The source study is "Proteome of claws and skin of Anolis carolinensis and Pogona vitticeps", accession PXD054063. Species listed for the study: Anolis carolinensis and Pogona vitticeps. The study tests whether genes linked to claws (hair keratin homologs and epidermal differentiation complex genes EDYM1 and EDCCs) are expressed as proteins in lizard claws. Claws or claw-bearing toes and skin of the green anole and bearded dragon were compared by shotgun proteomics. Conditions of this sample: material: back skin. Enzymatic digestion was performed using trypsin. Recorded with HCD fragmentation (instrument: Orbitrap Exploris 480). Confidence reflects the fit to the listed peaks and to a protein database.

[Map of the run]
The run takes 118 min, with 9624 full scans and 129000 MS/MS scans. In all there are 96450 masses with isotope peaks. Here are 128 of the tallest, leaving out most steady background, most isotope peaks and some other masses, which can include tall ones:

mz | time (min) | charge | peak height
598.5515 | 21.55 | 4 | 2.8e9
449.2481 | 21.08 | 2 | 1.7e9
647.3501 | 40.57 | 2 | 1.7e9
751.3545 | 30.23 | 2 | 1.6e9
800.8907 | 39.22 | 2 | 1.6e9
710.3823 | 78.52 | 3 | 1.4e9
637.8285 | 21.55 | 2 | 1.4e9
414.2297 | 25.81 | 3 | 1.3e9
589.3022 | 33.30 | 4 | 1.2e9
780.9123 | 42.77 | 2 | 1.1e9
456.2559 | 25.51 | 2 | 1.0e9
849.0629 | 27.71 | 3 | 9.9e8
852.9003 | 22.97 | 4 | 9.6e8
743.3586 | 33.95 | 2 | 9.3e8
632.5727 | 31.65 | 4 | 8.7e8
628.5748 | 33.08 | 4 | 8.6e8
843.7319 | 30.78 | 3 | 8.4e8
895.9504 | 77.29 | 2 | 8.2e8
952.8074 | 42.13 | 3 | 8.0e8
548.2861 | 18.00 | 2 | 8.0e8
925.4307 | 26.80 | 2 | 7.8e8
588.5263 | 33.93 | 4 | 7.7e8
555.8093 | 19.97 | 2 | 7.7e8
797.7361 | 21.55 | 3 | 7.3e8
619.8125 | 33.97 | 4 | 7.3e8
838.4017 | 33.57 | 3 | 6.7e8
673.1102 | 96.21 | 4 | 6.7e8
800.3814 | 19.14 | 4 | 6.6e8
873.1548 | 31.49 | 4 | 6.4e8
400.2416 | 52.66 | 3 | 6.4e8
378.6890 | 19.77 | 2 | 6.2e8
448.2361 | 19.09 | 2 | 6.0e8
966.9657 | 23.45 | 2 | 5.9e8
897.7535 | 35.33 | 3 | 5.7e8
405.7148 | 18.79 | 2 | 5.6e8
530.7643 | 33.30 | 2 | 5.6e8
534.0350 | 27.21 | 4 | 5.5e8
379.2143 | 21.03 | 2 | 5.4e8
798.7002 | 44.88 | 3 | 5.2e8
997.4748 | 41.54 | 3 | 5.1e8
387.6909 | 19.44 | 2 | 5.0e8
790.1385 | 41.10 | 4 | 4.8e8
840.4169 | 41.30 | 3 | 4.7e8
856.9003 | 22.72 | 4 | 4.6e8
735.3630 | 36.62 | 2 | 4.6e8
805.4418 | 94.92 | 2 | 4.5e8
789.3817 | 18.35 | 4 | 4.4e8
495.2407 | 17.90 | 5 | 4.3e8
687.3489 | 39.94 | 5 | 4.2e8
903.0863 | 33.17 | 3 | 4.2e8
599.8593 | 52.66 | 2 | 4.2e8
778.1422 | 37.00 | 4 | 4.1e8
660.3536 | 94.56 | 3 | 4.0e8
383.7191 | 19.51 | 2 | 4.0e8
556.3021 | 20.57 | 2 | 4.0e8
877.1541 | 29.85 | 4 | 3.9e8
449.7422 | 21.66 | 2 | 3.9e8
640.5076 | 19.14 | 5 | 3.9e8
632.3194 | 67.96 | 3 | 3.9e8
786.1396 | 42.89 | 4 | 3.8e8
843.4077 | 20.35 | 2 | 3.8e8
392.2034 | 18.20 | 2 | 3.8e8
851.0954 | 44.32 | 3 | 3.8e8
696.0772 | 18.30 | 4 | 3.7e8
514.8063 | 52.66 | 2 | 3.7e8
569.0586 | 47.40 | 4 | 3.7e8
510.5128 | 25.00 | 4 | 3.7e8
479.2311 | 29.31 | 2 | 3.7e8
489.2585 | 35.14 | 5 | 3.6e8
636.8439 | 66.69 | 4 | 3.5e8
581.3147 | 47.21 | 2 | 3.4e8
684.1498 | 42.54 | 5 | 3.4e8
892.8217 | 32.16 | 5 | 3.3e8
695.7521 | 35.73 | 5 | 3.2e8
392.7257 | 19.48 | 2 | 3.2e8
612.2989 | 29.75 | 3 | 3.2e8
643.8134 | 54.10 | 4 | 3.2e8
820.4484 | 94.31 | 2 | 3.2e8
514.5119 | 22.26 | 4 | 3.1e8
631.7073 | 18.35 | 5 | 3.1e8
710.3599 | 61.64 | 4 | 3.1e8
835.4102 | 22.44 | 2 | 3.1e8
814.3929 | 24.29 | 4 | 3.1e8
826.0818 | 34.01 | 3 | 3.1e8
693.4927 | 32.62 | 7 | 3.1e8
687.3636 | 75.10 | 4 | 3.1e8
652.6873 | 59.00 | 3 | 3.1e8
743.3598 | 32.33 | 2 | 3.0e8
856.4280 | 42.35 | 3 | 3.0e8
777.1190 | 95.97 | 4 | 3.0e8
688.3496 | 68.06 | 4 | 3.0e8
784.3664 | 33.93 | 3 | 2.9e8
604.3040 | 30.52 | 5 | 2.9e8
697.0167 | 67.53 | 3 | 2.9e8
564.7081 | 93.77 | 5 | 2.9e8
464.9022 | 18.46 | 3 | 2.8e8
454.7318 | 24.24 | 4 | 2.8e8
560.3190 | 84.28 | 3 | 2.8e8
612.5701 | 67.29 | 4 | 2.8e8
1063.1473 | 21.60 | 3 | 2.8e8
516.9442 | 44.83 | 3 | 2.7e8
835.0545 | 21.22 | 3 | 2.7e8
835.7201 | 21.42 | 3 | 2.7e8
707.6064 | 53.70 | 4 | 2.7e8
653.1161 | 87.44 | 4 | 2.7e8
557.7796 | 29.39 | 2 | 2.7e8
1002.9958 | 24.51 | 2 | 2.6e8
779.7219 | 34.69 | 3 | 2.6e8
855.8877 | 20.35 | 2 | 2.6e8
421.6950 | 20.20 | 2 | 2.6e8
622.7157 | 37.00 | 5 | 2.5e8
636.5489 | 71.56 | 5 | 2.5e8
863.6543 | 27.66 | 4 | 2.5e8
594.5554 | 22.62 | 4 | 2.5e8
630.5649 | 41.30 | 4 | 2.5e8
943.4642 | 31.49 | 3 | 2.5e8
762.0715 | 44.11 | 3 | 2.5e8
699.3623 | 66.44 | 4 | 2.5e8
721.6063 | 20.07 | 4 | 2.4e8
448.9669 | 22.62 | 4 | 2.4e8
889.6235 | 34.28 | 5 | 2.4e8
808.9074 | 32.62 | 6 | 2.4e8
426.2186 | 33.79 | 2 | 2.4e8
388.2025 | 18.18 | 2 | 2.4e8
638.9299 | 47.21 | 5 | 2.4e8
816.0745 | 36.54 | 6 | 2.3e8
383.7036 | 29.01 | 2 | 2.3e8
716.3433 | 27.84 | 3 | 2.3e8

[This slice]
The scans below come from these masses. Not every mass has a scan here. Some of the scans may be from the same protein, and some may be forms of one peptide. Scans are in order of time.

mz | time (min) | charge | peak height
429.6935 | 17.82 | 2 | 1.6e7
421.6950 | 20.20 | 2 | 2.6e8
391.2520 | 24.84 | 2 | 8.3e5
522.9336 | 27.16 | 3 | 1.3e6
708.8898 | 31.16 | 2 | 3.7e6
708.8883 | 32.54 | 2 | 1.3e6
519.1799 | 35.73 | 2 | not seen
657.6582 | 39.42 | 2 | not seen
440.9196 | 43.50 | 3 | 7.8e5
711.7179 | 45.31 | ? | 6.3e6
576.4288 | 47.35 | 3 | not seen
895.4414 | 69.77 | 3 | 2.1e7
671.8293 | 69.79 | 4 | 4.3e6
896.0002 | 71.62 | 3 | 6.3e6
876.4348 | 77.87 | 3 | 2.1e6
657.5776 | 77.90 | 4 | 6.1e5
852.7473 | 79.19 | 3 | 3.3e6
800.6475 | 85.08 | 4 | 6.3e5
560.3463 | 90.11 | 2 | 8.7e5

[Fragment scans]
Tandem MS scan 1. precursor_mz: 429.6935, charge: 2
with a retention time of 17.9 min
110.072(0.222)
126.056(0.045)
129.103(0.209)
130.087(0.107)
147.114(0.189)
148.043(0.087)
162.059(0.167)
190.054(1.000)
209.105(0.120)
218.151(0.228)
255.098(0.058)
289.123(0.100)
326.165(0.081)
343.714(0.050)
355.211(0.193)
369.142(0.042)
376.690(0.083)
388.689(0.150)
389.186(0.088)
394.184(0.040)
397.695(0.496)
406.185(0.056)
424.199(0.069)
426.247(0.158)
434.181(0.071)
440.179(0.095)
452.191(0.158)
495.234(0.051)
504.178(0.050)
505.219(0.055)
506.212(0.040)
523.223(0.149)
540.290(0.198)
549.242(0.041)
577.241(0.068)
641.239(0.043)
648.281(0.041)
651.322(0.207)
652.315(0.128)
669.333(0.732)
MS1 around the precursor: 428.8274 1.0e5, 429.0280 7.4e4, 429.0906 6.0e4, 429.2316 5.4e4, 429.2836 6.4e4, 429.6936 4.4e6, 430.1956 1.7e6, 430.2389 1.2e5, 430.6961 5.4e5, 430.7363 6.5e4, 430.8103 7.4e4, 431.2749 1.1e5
Best hit: (ac)-M(ox)ENAHAK
Reliability: 99%
Source protein: Calcium-transporting ATPase (ATP2A1, A0ABM5GSL3)
Assigned peaks:
ion	m/z
imm H	110.072
y1-H2O	129.103
y1-NH3	130.087
y1	147.114
a1	162.059
b1	190.054
internal AH	209.105
y2	218.151
b2-CH4SO	255.098
y6-H2O++	326.165
y3	355.211
b3-CH4SO	369.142
internal NAHA	394.184
p-CH4SO++	397.695
y4	426.247
b4-CH4SO	440.179
internal ENAH	452.191
b4	504.178
y5	540.290
b5-CH4SO	577.241
b5	641.239
b6-CH4SO	648.281
y6-H2O	651.322
y6	669.333

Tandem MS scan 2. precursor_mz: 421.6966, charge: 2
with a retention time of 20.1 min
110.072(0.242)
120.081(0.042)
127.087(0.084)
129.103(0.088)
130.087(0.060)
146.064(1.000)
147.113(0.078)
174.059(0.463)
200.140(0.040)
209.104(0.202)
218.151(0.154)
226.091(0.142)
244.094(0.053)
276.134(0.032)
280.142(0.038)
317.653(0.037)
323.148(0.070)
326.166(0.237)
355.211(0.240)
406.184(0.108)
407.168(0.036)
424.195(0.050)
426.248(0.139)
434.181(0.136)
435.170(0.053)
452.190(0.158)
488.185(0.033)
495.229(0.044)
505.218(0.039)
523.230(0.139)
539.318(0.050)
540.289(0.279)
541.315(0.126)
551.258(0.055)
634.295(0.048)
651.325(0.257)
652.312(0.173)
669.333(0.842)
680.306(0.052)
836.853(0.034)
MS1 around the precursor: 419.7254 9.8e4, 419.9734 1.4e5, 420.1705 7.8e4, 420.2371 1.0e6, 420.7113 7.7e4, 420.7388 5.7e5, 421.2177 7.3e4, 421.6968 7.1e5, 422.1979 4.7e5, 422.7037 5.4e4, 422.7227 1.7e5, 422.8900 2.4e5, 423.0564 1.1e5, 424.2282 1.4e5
Against scan 1, this peptide measures about 15.99 Da lighter. Shared peaks include scan 1's y1, y2, y3, y4, y5 and y6. Moved by the same mass: that scan's b1 to 174.059, b4 to 488.185.
Best hit: (ac)-MENAHAK
Reliability: 99%
Source protein: Calcium-transporting ATPase (ATP2A1, A0ABM5GSL3)
Assigned peaks:
ion	m/z
imm H	110.072
y1-H2O	129.103
y1-NH3	130.087
a1	146.064
y1	147.113
b1	174.059
y2-H2O	200.140
internal AH	209.104
y2	218.151
internal EN	244.094
internal AHA	280.142
internal NAH	323.148
y6-H2O++	326.166
y3	355.211
y4	426.248
internal ENAH	452.190
b4	488.185
y5	540.289
y6-H2O	651.325
y6-NH3	652.312
y6	669.333

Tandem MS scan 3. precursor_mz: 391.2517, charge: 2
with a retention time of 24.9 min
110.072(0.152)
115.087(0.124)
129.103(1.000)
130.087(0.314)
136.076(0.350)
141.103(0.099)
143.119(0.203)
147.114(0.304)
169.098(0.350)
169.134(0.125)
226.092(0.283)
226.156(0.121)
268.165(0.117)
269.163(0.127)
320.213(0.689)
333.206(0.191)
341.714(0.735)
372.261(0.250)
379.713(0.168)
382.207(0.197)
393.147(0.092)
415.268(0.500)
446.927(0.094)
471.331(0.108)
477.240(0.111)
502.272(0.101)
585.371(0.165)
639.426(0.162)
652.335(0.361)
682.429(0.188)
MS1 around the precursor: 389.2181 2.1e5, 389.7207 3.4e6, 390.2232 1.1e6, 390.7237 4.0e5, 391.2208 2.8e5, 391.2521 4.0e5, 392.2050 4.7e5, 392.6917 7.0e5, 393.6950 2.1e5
Best hit: no reliable match

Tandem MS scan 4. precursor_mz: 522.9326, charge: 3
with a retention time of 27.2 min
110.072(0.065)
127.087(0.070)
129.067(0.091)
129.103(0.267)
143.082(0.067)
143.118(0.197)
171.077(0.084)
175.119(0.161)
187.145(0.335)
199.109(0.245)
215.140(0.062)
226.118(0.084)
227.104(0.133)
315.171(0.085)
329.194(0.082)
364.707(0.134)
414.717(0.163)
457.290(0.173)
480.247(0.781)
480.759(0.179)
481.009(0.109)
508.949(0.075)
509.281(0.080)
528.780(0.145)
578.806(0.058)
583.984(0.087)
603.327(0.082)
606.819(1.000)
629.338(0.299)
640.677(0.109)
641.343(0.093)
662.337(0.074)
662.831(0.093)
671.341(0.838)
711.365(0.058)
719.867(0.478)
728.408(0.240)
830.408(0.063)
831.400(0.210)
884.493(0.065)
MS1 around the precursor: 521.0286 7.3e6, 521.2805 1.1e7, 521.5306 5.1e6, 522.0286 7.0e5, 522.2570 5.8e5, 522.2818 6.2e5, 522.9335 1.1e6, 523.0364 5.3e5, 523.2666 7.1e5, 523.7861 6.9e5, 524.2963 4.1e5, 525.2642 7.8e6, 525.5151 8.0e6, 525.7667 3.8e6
Best hit: GAPEGVIDRC(cam)THVR
Reliability: 90%
Source protein: a variant or close relative of Calcium-transporting ATPase (ATP2A1, A0ABM5GSL3)
Assigned peaks:
ion	m/z
imm H	110.072
b2	129.067
y1	175.119
internal PE-CO	199.109
b3	226.118
internal PE	227.104
y6++	414.717
y12+++	480.247
y10++	606.819
y11-H2O++	662.337
y11-NH3++	662.831
y11++	671.341
y12++	719.867

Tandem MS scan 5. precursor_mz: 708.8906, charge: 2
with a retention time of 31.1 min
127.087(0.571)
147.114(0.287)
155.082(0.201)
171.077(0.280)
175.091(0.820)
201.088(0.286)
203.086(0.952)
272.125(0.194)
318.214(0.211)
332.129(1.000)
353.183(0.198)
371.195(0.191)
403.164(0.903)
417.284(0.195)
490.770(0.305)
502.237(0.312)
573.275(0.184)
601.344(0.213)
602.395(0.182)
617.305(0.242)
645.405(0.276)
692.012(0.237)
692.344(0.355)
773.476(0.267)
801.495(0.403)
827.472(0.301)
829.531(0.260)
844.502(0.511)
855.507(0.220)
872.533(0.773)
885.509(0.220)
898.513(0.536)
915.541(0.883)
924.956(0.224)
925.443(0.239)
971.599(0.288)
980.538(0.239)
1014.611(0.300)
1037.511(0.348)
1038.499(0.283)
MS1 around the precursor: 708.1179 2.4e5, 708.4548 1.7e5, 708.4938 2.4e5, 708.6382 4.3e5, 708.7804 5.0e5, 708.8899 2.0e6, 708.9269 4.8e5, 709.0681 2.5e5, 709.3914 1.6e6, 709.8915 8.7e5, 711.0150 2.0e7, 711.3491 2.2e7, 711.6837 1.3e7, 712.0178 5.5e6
Best hit: (ac)-M(ox)AAAAAAAAGRVSLK
Reliability: 55%
Source protein: NEDD8-activating enzyme E1 regulatory subunit (NAE1, A0A6J0VB29), if the peptide is right
Assigned peaks:
ion	m/z
y1	147.114
b3	332.129
b4	403.164
y5	602.395
y8	801.495
y9-NH3	855.507
y9	872.533
y11	1014.611

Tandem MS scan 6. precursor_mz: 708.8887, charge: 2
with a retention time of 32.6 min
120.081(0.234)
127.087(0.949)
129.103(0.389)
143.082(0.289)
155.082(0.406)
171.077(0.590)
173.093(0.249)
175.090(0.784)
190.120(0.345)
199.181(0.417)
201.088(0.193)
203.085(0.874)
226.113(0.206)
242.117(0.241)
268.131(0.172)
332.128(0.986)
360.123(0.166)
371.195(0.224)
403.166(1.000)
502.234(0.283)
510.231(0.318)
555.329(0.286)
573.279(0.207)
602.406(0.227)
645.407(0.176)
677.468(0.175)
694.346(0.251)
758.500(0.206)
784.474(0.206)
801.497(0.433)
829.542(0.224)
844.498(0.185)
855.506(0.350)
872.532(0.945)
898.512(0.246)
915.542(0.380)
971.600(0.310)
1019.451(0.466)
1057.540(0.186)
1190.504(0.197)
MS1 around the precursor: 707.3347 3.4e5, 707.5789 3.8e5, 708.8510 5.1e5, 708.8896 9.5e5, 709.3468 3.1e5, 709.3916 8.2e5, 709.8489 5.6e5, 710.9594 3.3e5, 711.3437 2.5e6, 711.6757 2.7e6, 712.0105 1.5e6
Best hit: (ac)-M(ox)AAAAAAAAGRVSLK
Reliability: 60%
Source protein: NEDD8-activating enzyme E1 regulatory subunit (NAE1, A0A6J0VB29), if the peptide is right
Assigned peaks:
ion	m/z
y1-H2O	129.103
b3-CH4SO	268.131
b3	332.128
b4	403.166
y5	602.406
y8-NH3	784.474
y8	801.497
y9-NH3	855.506
y9	872.532

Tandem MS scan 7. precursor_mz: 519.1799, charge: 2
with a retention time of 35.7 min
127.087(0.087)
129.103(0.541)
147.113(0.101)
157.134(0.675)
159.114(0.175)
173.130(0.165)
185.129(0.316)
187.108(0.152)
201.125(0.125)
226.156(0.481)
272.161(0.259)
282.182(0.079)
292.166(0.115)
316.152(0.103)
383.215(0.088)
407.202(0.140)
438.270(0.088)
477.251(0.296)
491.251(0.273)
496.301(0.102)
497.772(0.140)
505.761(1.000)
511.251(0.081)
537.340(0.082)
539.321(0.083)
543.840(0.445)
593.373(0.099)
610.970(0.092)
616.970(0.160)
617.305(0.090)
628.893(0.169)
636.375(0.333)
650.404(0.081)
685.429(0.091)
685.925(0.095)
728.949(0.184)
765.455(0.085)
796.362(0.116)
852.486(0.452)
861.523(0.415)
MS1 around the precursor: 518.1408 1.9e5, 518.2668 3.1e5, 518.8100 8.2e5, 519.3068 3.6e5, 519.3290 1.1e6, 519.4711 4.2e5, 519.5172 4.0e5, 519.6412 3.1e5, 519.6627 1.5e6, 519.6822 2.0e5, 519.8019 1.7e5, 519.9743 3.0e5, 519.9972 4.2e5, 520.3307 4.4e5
Best hit: no reliable match
Several fragments fit a peptide of similar m/z: ALSDIVYKK (2+), giving y1 147.113, b2 185.129, b3 272.161, y3 438.270, y4 537.340, y6 765.455, y7 852.486

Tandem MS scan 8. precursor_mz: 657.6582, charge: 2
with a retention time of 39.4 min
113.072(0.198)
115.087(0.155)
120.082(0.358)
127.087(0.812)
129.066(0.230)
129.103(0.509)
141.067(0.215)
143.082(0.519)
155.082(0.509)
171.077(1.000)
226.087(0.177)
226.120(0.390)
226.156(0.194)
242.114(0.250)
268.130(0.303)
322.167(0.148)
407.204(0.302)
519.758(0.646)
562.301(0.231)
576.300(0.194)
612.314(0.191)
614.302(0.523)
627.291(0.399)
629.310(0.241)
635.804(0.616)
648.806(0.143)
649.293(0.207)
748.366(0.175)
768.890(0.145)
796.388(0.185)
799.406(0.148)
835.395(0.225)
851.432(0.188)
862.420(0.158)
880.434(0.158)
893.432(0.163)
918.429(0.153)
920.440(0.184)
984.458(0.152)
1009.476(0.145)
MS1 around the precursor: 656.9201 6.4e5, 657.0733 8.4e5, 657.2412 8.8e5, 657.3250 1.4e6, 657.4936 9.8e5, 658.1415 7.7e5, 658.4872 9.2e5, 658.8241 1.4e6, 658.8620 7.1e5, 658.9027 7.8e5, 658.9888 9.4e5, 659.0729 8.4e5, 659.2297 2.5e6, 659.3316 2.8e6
Best hit: none found

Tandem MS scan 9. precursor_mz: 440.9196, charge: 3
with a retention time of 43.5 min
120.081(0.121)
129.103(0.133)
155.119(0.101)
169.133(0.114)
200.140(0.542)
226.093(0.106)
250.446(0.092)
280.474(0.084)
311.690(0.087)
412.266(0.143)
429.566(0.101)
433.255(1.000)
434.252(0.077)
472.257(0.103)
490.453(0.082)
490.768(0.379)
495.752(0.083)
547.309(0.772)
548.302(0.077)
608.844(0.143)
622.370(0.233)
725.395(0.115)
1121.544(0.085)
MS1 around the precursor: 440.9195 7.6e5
Best hit: NILDSRPPVGPR
Reliability: 90%
Source protein: Coronin (CORO6, A0ABM5ENN1)
Assigned peaks:
ion	m/z
a2	200.140
y6++	311.690
y8++	433.255
y9++	490.768
y10++	547.309
y6	622.370

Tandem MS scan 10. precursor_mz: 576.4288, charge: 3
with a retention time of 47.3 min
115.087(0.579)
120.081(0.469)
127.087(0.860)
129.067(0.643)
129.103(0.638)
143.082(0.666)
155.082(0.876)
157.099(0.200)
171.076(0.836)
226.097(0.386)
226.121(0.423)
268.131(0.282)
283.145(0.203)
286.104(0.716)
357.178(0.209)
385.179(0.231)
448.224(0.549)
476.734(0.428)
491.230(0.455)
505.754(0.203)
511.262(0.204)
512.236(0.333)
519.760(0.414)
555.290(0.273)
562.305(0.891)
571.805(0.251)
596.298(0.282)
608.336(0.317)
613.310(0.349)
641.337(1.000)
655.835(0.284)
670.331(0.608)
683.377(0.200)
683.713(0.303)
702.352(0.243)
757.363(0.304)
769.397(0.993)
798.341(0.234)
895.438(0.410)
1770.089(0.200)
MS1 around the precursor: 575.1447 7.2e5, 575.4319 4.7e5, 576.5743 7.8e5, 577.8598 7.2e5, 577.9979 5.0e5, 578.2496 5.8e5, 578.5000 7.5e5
Best hit: none found

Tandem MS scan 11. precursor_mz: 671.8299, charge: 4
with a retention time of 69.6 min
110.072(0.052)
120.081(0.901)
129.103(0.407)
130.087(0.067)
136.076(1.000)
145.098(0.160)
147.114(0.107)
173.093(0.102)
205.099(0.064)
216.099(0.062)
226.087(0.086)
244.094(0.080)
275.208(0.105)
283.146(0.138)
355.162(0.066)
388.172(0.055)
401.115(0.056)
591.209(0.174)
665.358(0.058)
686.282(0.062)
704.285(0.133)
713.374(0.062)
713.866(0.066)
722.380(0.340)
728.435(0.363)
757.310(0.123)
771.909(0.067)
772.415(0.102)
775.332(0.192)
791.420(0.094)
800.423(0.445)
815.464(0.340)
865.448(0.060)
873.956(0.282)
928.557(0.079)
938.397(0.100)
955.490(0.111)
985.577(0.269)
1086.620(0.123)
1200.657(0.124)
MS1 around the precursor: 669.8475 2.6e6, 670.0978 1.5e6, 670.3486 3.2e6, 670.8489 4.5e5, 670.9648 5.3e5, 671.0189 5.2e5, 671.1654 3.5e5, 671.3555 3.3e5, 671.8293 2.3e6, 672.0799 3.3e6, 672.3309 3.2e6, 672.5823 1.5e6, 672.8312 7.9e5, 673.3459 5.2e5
Best hit: TAEEC(cam)LAYFGVNENTGLSPEQVKK
Reliability: 99%
Source protein: Calcium-transporting ATPase (ATP2A1, A0ABM5GSL3)
Assigned peaks:
ion	m/z
imm F	120.081
y1-H2O	129.103
y1-NH3	130.087
imm Y	136.076
a2	145.098
y1	147.114
b2	173.093
internal FG	205.099
internal NT	216.099
internal NE	244.094
y2	275.208
internal PEQ	355.162
b5	591.209
y12++	665.358
b6-H2O	686.282
b6	704.285
y13-H2O++	713.374
y13-NH3++	713.866
y13++	722.380
y6	728.435
y14++	771.909
y14++ isotope	772.415
b7	775.332
y15-H2O++	791.420
y15++	800.423
y7	815.464
y16-NH3++	865.448
y16++	873.956
y8	928.557
b8	938.397
y17++	955.490
y9	985.577
y10	1086.620
y11	1200.657

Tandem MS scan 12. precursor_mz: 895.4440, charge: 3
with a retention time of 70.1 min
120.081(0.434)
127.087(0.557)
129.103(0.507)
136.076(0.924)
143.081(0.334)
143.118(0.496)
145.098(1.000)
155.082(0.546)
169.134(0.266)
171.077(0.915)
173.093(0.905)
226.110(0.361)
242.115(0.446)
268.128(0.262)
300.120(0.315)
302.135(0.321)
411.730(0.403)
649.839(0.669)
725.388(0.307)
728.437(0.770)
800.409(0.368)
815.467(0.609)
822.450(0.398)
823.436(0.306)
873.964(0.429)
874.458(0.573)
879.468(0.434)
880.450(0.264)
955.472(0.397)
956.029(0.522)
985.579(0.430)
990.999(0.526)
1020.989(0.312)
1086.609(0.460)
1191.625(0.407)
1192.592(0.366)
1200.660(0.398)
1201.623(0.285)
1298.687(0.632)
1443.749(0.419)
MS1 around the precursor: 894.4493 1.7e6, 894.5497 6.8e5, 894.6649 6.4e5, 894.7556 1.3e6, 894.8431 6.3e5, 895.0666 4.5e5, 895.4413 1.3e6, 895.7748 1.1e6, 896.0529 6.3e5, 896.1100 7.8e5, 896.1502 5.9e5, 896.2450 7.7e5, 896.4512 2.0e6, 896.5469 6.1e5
Same neutral mass as scan 11, in a different charge state and at about the same time. Recurring here: scan 11's y6, y7, y9, y10, y11, y15++, y16++ and y17++.
Best hit: TAEEC(cam)LAYFGVNENTGLSPEQVKK
Reliability: 90%
Source protein: Calcium-transporting ATPase (ATP2A1, A0ABM5GSL3)
Assigned peaks:
ion	m/z
imm F	120.081
y1-H2O	129.103
imm Y	136.076
a2	145.098
b2-H2O	155.082
b2	173.093
b3	302.135
y6	728.437
y15++	800.409
y7	815.467
y16++	873.964
y17++	955.472
y9	985.579
y18++	990.999
y10	1086.609
y11	1200.660
y13	1443.749

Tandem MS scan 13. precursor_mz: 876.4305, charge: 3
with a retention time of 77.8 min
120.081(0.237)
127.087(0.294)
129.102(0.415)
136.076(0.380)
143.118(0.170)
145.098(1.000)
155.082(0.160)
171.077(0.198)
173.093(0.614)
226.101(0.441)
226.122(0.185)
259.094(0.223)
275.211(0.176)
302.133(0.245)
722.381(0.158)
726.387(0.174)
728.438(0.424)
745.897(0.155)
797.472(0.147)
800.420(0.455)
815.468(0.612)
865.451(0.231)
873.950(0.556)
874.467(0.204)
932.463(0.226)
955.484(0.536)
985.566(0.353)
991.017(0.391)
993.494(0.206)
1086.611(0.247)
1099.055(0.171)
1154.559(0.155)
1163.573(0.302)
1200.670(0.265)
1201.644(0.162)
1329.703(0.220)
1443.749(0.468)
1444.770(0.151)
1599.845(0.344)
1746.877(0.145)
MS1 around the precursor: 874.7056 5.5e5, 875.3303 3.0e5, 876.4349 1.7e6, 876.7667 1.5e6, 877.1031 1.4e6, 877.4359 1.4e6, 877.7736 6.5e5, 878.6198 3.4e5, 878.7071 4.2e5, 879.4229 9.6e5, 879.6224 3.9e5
Relative to scan 11, the neutral mass is about 57.02 Da lighter. The peaks in common include that scan's y7, y9, y10, y11, y13++, y15++, y16++ and y17++.
Best hit: TAEECLAYFGVNENTGLSPEQVKK
Reliability: 99%
Source protein: Calcium-transporting ATPase (ATP2A1, A0ABM5GSL3)
Assigned peaks:
ion	m/z
imm F	120.081
y1-H2O	129.102
imm Y	136.076
a2	145.098
b2-H2O	155.082
b2	173.093
internal EE	259.094
y2	275.211
b3	302.133
y13++	722.381
y6	728.438
y15++	800.420
y7	815.468
y16-NH3++	865.451
y16++	873.950
y17++	955.484
y9	985.566
y18++	991.017
y10	1086.611
y20++	1099.055
y21-H2O++	1154.559
y21++	1163.573
y11	1200.670
y12	1329.703
y13	1443.749
y15	1599.845
y16	1746.877

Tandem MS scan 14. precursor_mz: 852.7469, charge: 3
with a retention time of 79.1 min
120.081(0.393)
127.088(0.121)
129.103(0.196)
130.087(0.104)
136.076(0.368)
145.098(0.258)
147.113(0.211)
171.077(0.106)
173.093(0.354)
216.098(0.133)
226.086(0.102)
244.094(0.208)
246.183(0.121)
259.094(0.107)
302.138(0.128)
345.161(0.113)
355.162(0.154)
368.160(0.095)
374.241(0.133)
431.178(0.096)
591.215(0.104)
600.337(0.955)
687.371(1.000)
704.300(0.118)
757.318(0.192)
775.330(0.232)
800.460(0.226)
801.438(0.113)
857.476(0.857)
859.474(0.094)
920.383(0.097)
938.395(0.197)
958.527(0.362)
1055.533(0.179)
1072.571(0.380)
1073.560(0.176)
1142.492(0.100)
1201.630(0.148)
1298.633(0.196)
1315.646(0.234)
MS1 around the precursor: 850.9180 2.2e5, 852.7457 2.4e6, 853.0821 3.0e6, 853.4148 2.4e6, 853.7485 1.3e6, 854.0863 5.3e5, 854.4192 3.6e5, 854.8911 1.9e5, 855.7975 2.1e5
Relative to scan 11, the neutral mass is about 128.07 Da lighter. The peaks in common include scan 11's b2, b5, b6, b7, b8 and y1. Moved by the same mass: that scan's y10 to 958.527 (y9 here), y11 to 1072.571 (y10 here).
Best hit: TAEEC(cam)LAYFGVNENTGLSPEQVK
Reliability: 90%
Source protein: Calcium-transporting ATPase (ATP2A1, A0ABM5GSL3)
Assigned peaks:
ion	m/z
imm F	120.081
y1-H2O	129.103
y1-NH3	130.087
imm Y	136.076
a2	145.098
y1	147.113
b2	173.093
internal NT	216.098
internal NE	244.094
y2	246.183
internal EE	259.094
b3	302.138
internal C(cam)LA	345.161
internal PEQ	355.162
internal YFG	368.160
y3	374.241
b4	431.178
b5	591.215
y5	600.337
y6	687.371
b6	704.300
b7-H2O	757.318
b7	775.330
y7	800.460
y8	857.476
b8-H2O	920.383
b8	938.395
y9	958.527
y10-NH3	1055.533
y10	1072.571
b10	1142.492
y11	1201.630
y12-NH3	1298.633
y12	1315.646

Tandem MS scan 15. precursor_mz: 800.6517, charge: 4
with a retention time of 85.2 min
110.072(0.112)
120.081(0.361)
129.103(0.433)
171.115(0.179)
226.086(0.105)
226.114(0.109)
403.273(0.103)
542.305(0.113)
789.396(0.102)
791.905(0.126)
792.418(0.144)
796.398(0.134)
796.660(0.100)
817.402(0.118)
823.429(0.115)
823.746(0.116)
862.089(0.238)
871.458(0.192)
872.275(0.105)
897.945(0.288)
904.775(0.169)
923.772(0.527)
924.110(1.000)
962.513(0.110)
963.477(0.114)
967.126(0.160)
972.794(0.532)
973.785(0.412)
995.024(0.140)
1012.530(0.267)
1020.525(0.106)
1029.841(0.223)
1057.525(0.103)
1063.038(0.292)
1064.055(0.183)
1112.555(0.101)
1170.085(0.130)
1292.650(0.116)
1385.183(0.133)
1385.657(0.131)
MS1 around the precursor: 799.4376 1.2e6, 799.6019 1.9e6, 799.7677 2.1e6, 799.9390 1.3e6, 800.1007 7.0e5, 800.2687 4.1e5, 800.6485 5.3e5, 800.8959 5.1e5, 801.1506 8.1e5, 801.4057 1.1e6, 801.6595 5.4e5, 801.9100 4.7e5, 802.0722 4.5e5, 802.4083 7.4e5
Best hit: IGIFGEDEDVTTKAFTGREFDELSPAAQR
Reliability: 90%
Source protein: a variant or close relative of Calcium-transporting ATPase (ATP2A1, A0ABM5GSL3)
Assigned peaks:
ion	m/z
imm F	120.081
b2	171.115
y5	542.305
p-NH3++++	796.398
y8	871.458
y16++	897.945
y24+++	904.775
y25+++	923.772
y25+++ isotope	924.110
y26+++	972.794
y19++	1063.038
y21++	1170.085

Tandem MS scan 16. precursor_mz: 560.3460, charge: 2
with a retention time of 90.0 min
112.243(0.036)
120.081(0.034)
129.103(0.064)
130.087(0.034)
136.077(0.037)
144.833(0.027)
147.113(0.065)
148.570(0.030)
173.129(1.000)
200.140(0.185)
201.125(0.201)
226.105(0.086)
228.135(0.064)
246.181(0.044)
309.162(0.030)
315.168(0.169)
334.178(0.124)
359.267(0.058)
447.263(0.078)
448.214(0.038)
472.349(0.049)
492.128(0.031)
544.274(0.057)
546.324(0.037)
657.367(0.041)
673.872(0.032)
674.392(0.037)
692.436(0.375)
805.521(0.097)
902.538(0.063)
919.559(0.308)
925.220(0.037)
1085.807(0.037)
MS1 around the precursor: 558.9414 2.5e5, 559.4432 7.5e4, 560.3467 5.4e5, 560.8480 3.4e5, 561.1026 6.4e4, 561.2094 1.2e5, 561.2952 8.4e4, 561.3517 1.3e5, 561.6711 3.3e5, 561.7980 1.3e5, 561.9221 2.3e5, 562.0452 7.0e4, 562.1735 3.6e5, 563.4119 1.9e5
Best hit: SINIGYLLVK
Reliability: 99%
Source protein: Collagen alpha-2(IV) chain isoform X1 (COL4A2, A0ABM5FTH8)
Assigned peaks:
ion	m/z
y1-H2O	129.103
y1-NH3	130.087
imm Y	136.077
y1	147.113
a2	173.129
internal IN-CO	200.140
b2	201.125
internal IN	228.135
y2	246.181
b3	315.168
internal IGY	334.178
y3	359.267
internal IGYL	447.263
y4	472.349
y6	692.436
y7	805.521
y8-NH3	902.538
y8	919.559

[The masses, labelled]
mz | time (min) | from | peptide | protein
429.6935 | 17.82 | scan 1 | (ac)-M(ox)ENAHAK | ATP2A1
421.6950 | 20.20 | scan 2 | (ac)-MENAHAK | ATP2A1
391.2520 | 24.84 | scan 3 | no label | -
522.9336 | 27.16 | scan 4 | GAPEGVIDRC(cam)THVR | a variant or close relative of ATP2A1
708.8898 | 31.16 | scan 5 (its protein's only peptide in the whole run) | (ac)-M(ox)AAAAAAAAGRVSLK (uncertain) | NAE1, if the peptide is right (rests on one peptide)
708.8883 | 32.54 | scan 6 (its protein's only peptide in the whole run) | (ac)-M(ox)AAAAAAAAGRVSLK (uncertain) | NAE1, if the peptide is right (rests on one peptide)
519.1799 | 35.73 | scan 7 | no label | -
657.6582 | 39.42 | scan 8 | no label | -
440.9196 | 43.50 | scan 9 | NILDSRPPVGPR | CORO6
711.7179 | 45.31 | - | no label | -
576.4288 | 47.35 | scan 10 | no label | -
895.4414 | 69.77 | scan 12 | TAEEC(cam)LAYFGVNENTGLSPEQVKK | ATP2A1
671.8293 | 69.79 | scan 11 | TAEEC(cam)LAYFGVNENTGLSPEQVKK | ATP2A1
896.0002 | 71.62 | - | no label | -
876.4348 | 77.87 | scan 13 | TAEECLAYFGVNENTGLSPEQVKK | ATP2A1
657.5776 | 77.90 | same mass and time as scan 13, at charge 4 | TAEECLAYFGVNENTGLSPEQVKK | ATP2A1
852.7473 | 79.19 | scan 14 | TAEEC(cam)LAYFGVNENTGLSPEQVK | ATP2A1
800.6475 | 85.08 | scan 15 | IGIFGEDEDVTTKAFTGREFDELSPAAQR | a variant or close relative of ATP2A1
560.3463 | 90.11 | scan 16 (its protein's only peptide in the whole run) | SINIGYLLVK | COL4A2 (rests on one peptide)

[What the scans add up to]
- Scans 1, 2, 4, 11, 12, 13, 14 and 15: 5 peptides of Calcium-transporting ATPase (ATP2A1, A0ABM5GSL3) or of its close relatives.